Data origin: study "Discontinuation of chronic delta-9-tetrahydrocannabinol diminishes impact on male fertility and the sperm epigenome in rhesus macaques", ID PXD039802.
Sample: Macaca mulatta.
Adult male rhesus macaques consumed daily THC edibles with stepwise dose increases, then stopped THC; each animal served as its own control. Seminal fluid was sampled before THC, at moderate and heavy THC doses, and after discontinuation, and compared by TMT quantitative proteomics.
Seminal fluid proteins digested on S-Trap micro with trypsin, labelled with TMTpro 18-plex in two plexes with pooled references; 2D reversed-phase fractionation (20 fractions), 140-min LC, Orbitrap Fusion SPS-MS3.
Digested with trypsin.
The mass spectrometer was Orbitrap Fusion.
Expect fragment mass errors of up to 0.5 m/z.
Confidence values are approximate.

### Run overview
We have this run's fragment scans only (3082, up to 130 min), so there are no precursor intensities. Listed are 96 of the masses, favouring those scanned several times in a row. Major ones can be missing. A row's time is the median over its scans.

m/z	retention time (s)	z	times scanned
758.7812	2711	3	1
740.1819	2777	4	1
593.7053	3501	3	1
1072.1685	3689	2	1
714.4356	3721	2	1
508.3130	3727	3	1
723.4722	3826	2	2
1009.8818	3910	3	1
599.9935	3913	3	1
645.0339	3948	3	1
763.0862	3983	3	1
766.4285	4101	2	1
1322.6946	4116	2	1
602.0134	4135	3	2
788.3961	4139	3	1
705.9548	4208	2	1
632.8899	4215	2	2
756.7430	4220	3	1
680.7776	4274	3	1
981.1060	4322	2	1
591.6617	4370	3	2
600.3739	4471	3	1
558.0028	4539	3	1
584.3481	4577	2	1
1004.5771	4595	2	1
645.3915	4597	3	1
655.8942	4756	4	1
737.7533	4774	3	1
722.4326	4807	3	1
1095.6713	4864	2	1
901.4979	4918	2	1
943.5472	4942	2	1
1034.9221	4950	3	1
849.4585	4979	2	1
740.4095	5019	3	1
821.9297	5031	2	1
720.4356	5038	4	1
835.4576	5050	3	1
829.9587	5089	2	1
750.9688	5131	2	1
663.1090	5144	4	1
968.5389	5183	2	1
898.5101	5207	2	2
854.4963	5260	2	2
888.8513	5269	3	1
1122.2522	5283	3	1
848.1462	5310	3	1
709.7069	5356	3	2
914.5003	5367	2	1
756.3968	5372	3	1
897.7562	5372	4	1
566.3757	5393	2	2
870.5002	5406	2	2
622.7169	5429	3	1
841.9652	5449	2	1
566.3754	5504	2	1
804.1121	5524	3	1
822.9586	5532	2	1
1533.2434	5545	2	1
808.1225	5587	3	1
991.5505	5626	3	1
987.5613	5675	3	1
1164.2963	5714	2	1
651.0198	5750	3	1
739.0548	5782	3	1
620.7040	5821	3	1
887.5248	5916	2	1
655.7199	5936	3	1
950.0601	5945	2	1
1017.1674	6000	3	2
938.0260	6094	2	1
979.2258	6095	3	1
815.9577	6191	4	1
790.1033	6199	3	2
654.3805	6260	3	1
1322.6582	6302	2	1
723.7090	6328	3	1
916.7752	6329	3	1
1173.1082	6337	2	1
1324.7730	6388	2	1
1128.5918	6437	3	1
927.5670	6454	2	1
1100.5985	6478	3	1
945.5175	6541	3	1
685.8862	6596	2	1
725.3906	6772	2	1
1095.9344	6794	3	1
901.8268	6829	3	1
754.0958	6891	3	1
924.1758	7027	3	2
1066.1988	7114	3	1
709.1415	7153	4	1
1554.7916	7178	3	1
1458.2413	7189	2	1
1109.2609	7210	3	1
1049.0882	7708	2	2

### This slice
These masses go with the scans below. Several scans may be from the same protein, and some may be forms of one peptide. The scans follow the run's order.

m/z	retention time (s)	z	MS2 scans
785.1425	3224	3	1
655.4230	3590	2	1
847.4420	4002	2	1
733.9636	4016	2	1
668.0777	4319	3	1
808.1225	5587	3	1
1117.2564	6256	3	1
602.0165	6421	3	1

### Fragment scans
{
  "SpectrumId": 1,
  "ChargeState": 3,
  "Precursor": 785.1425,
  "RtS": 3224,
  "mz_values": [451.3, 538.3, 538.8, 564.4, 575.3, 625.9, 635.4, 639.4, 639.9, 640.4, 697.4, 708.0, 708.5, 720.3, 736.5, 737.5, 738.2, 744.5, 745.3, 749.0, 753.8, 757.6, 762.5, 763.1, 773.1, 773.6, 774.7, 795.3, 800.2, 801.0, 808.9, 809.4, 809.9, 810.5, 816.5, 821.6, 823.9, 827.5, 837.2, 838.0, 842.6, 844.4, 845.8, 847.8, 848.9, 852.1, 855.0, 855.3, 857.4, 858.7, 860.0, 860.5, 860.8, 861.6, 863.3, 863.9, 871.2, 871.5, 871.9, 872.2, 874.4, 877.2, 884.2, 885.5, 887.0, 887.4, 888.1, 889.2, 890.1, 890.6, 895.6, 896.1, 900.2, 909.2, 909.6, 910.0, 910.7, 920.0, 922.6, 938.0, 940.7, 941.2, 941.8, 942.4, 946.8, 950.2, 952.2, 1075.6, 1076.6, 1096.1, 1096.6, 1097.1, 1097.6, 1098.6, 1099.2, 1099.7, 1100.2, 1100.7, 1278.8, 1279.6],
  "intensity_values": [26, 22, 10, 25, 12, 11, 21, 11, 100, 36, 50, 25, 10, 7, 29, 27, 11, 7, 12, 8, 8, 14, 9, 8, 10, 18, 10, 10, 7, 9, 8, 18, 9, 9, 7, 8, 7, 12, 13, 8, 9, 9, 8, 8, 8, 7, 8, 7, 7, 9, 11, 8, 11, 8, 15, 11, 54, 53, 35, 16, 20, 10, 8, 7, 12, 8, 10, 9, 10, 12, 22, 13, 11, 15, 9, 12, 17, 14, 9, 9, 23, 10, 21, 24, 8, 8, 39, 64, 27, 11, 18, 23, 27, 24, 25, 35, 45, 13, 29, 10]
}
First choice: [TMTpro]-K[TMTpro]LGNQEPGGQTALK[TMTpro]
How sure: 0.99
Source protein: Serpin family F member 2 (SERPINF2, F7BTD3)
Annotation: 451.3 -> y1 | 538.3 -> y8++ | 564.4 -> y2 | 575.3 -> b5++ | 635.4 -> y3 | 639.9 -> b6++ | 736.5 -> y4 | 808.9 -> y13++ | 860.0 -> b11++ | 890.6 -> b3-NH3 | 895.6 -> b12++ | 952.2 -> b13++ | 1075.6 -> y8 | 1076.6 -> y8 isotope | 1278.8 -> b6 | 1279.6 -> b6 isotope

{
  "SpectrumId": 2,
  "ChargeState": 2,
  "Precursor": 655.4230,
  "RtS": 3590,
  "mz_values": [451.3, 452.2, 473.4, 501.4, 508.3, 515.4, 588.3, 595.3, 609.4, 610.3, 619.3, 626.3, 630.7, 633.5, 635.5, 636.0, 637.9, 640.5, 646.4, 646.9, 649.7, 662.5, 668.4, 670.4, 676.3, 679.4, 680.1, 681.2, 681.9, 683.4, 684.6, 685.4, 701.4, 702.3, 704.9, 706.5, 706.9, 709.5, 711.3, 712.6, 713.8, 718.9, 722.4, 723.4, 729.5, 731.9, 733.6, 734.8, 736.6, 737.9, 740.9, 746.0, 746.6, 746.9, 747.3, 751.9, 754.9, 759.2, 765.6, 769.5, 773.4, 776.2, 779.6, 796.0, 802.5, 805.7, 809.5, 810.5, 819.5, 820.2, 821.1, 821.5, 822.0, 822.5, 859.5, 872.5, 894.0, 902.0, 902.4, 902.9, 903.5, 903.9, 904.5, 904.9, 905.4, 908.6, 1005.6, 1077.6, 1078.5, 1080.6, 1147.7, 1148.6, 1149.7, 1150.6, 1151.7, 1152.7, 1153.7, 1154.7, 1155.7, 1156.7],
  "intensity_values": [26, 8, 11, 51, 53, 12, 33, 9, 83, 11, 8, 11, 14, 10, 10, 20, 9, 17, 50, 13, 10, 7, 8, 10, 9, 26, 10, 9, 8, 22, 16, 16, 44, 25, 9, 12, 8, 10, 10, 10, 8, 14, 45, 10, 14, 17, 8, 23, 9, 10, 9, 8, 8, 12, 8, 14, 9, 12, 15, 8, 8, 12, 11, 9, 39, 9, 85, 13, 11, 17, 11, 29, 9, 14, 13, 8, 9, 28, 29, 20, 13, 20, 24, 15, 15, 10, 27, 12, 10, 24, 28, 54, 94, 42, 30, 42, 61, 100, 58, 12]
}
First choice: [TMTpro]-PVSLTGK[TMTpro]
How sure: 0.99
Source protein: Serpin family F member 2 (SERPINF2, F7BTD3)
Annotation: 451.3 -> y1 | 452.2 -> y1 isotope | 473.4 -> a2 | 501.4 -> b2 | 508.3 -> y2 | 588.3 -> b3 | 609.4 -> y3 | 610.3 -> y3 isotope | 646.4 -> p-H2O++ | 683.4 -> b4-H2O | 701.4 -> b4 | 702.3 -> b4 isotope | 722.4 -> y4 | 723.4 -> y4 isotope | 802.5 -> b5 | 809.5 -> y5 | 810.5 -> y5 isotope | 859.5 -> b6 | 908.6 -> y6

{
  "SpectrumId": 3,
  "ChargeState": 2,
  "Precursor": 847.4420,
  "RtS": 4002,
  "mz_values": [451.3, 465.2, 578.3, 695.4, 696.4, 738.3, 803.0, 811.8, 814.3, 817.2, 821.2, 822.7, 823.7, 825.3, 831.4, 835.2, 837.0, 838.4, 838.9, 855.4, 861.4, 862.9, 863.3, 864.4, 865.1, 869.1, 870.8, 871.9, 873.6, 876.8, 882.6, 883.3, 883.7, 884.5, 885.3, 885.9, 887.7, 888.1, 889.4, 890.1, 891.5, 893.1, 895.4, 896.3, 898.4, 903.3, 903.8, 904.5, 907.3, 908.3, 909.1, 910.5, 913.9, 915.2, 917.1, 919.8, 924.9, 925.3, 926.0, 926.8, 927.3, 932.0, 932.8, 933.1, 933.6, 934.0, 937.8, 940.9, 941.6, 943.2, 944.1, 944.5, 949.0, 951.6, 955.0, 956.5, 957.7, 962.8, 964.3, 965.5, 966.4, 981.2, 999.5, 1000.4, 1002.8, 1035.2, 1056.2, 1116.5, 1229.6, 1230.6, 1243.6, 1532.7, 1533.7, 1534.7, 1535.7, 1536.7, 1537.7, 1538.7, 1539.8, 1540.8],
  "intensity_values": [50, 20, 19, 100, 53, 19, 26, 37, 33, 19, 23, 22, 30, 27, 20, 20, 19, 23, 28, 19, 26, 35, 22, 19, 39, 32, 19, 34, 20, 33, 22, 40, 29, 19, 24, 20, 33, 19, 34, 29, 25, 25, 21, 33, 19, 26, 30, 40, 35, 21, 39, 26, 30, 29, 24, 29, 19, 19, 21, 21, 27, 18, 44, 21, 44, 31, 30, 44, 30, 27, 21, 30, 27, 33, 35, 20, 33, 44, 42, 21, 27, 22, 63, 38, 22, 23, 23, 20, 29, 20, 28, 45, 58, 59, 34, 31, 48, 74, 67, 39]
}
First choice: [TMTpro]-C[Carbamidomethyl]LC[Carbamidomethyl]TC[Carbamidomethyl]PFK[TMTpro]
How sure: 0.90
Source protein: Complement component C9 (C9, F7GRY2)
Annotation: 451.3 -> y1 | 465.2 -> b1 | 578.3 -> b2 | 695.4 -> y3 | 696.4 -> y3 isotope | 738.3 -> b3 | 855.4 -> y4 | 956.5 -> y5 | 999.5 -> b5 | 1000.4 -> b5 isotope | 1116.5 -> y6 | 1229.6 -> y7 | 1230.6 -> y7 isotope | 1243.6 -> b7

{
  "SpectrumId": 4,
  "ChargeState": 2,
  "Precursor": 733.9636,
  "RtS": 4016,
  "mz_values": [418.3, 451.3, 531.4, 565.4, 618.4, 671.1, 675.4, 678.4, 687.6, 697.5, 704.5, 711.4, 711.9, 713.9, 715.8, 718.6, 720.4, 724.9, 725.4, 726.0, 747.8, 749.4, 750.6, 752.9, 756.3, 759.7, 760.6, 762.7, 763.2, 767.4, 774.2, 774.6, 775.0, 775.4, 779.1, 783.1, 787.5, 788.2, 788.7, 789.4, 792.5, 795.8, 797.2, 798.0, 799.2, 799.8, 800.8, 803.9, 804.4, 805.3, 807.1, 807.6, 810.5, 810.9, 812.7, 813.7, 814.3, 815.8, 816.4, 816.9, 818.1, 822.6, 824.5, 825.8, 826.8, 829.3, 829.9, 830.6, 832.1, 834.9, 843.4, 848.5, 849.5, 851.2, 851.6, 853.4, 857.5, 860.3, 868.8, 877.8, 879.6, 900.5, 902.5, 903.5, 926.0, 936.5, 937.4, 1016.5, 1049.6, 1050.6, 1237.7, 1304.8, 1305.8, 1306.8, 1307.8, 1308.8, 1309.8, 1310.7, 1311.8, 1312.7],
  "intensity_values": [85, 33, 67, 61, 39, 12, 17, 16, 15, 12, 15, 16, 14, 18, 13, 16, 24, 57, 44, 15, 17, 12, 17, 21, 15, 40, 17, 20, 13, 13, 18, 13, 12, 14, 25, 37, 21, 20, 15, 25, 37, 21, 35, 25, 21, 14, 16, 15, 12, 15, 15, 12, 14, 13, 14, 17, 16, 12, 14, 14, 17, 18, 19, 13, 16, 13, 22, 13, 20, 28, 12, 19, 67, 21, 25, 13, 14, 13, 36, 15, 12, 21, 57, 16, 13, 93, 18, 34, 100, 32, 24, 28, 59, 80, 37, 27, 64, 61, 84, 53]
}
First choice: [TMTpro]-LLSGGGINK[TMTpro]
How sure: 0.90
Source protein: Beta-secretase 2 (BACE2, F6YPC0)
Annotation: 418.3 -> b1 | 451.3 -> y1 | 531.4 -> b2 | 565.4 -> y2 | 618.4 -> b3 | 675.4 -> b4 | 678.4 -> y3 | 724.9 -> p-H2O++ | 789.4 -> b6 | 792.5 -> y5 | 849.5 -> y6 | 902.5 -> b7 | 903.5 -> b7 isotope | 936.5 -> y7 | 937.4 -> y7 isotope | 1016.5 -> b8 | 1049.6 -> y8 | 1050.6 -> y8 isotope

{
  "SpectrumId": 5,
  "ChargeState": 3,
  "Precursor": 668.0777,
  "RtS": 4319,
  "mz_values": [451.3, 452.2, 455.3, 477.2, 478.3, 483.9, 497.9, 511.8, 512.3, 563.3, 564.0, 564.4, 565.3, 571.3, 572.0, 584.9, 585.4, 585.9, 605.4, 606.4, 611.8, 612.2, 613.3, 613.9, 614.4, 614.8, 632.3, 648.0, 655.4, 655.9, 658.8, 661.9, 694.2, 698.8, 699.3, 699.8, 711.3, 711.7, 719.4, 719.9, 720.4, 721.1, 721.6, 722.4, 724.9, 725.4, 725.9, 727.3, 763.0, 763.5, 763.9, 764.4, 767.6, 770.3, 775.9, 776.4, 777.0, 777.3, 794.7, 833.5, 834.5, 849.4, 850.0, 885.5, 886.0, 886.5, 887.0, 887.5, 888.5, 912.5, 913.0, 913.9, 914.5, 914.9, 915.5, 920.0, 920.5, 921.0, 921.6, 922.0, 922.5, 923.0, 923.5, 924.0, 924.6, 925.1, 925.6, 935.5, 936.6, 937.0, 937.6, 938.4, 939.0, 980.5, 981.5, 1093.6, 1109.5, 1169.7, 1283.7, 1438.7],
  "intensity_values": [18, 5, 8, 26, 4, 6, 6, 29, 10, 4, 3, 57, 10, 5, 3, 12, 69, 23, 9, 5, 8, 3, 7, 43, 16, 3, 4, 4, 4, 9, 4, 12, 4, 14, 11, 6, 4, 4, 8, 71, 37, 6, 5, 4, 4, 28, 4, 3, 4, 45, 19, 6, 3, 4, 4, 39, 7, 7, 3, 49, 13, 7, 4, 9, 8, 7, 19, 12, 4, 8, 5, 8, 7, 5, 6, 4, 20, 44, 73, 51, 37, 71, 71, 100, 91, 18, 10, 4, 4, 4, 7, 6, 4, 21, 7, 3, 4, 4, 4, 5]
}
First choice: [TMTpro]-GDK[TMTpro]LFGPDLK[TMTpro]
How sure: 0.99
Source protein: Serpin family F member 2 (SERPINF2, F7BTD3)
Annotation: 451.3 -> y1 | 452.2 -> y1 isotope | 455.3 -> b3++ | 477.2 -> b2 | 478.3 -> b2 isotope | 511.8 -> b4++ | 564.4 -> y2 | 565.3 -> y2 isotope | 585.4 -> b5++ | 613.9 -> b6++ | 719.9 -> b8++ | 763.5 -> y8++ | 776.4 -> y4 | 833.5 -> y5 | 834.5 -> y5 isotope | 980.5 -> y6 | 981.5 -> y6 isotope | 1093.6 -> y7 | 1169.7 -> b5 | 1438.7 -> b8

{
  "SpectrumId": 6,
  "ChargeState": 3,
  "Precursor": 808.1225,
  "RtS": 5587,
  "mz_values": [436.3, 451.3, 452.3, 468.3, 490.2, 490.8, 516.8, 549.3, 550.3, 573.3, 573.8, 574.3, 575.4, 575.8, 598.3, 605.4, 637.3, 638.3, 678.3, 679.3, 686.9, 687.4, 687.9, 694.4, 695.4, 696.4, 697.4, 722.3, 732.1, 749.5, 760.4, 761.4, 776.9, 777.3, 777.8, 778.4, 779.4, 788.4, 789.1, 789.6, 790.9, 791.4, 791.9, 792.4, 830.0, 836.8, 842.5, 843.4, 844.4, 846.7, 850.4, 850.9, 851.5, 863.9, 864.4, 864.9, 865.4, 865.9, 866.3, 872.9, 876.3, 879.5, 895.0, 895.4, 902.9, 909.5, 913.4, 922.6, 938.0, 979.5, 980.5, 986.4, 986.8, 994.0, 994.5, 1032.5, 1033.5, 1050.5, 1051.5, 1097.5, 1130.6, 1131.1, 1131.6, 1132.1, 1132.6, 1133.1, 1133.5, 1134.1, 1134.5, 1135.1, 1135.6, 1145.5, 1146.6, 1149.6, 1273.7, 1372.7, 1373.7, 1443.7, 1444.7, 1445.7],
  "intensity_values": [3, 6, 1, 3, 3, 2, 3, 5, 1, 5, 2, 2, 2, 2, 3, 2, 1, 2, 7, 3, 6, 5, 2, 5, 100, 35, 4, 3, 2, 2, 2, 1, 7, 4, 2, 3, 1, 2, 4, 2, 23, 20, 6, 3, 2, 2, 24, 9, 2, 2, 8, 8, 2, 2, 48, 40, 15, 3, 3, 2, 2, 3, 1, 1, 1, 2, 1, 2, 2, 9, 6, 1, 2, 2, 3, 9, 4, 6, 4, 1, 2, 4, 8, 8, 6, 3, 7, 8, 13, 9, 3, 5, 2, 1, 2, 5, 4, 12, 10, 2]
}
First choice: [TMTpro]-MLEQPEIQVAHFPFK[TMTpro]
How sure: 0.99
Source protein: Serpin family F member 2 (SERPINF2, F7BTD3)
Annotation: 436.3 -> b1 | 451.3 -> y1 | 452.3 -> y1 isotope | 490.2 -> y5++ | 549.3 -> b2 | 550.3 -> b2 isotope | 573.3 -> b7++ | 598.3 -> y2 | 695.4 -> y3 | 696.4 -> y3 isotope | 790.9 -> b11++ | 842.5 -> y4 | 843.4 -> y4 isotope | 864.4 -> b12++ | 979.5 -> y5 | 980.5 -> y5 isotope | 994.0 -> y14++ | 1032.5 -> b6 | 1050.5 -> y6 | 1051.5 -> y6 isotope | 1145.5 -> b7 | 1146.6 -> b7 isotope | 1149.6 -> y7 | 1273.7 -> b8 | 1372.7 -> b9 | 1373.7 -> b9 isotope | 1443.7 -> b10 | 1444.7 -> b10 isotope

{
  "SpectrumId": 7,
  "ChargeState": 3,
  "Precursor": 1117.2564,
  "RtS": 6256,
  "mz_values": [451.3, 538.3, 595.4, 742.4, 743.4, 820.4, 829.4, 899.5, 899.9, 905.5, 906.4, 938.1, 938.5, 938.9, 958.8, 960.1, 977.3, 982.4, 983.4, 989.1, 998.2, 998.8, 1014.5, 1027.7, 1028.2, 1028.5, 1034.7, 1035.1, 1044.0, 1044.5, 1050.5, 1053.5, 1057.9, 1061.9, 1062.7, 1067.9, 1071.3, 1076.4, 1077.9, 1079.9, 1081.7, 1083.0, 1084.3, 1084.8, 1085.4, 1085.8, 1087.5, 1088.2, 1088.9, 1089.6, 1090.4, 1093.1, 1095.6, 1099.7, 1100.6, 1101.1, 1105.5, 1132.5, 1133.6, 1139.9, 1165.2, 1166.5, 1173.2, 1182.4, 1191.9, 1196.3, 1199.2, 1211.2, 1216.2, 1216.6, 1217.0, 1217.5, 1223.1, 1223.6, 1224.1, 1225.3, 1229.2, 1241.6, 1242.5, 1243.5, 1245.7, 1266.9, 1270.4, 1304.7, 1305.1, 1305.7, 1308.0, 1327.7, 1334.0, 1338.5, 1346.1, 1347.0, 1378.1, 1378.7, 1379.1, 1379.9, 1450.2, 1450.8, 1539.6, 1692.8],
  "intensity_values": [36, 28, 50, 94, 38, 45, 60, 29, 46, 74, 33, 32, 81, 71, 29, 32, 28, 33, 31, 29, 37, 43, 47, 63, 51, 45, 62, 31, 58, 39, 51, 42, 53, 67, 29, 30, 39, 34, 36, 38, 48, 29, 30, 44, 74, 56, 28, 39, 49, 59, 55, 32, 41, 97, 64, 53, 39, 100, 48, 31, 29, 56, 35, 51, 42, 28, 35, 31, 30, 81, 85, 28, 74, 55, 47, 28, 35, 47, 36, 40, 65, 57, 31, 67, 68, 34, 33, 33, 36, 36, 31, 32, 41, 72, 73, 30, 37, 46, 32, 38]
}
First choice: no reliable match

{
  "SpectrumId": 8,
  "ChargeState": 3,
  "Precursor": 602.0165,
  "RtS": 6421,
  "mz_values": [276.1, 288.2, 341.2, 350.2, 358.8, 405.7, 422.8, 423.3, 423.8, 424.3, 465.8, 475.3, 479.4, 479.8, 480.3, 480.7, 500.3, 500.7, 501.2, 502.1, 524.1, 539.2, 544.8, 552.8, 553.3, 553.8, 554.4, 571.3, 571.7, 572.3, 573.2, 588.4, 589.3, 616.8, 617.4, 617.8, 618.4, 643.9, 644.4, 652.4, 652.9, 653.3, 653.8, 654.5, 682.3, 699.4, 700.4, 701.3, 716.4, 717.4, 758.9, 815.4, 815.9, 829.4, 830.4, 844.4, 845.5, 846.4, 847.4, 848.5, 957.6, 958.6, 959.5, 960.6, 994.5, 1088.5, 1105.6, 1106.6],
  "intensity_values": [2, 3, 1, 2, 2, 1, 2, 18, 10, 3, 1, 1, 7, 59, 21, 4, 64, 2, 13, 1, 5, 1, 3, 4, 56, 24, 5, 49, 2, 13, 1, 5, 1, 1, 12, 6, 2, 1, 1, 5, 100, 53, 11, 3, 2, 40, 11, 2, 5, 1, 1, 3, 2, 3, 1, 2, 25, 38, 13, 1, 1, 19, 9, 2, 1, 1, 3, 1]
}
First choice: [TMTpro]-LGLQELFQAPDLR
How sure: 0.99
Source protein: Serpin family F member 2 (SERPINF2, F7BTD3)
Annotation: 288.2 -> y2 | 423.3 -> b5++ | 423.8 -> y7++ | 479.8 -> b6++ | 500.3 -> y4 | 553.3 -> b7++ | 571.3 -> y5 | 588.4 -> b3 | 589.3 -> b3 isotope | 617.4 -> b8++ | 652.9 -> b9++ | 682.3 -> y6-NH3 | 699.4 -> y6 | 700.4 -> y6 isotope | 716.4 -> b4 | 717.4 -> b4 isotope | 815.4 -> b12++ | 829.4 -> y7-NH3 | 830.4 -> y7-NH3 isotope | 845.5 -> b5 | 846.4 -> y7 | 847.4 -> y7 isotope | 958.6 -> b6 | 1105.6 -> b7 | 1106.6 -> b7 isotope

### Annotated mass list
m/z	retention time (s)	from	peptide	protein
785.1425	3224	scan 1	[TMTpro]-K[TMTpro]LGNQEPGGQTALK[TMTpro]	SERPINF2
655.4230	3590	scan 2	[TMTpro]-PVSLTGK[TMTpro]	SERPINF2
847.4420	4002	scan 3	[TMTpro]-C[Carbamidomethyl]LC[Carbamidomethyl]TC[Carbamidomethyl]PFK[TMTpro]	Complement component C9 (F7GRY2)
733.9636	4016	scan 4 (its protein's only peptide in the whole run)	[TMTpro]-LLSGGGINK[TMTpro]	BACE2 (rests on one peptide)
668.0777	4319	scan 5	[TMTpro]-GDK[TMTpro]LFGPDLK[TMTpro]	SERPINF2
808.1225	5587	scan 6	[TMTpro]-MLEQPEIQVAHFPFK[TMTpro]	SERPINF2
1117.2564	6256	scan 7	unlabelled	-
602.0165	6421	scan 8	[TMTpro]-LGLQELFQAPDLR	SERPINF2

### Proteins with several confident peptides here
- Scans 1, 2, 5, 6 and 8: 5 peptides of Serpin family F member 2 (SERPINF2, F7BTD3). These scans cover residues 154-167, 293-299, 382-396, 457-469 and 569-578 of its 594 residues.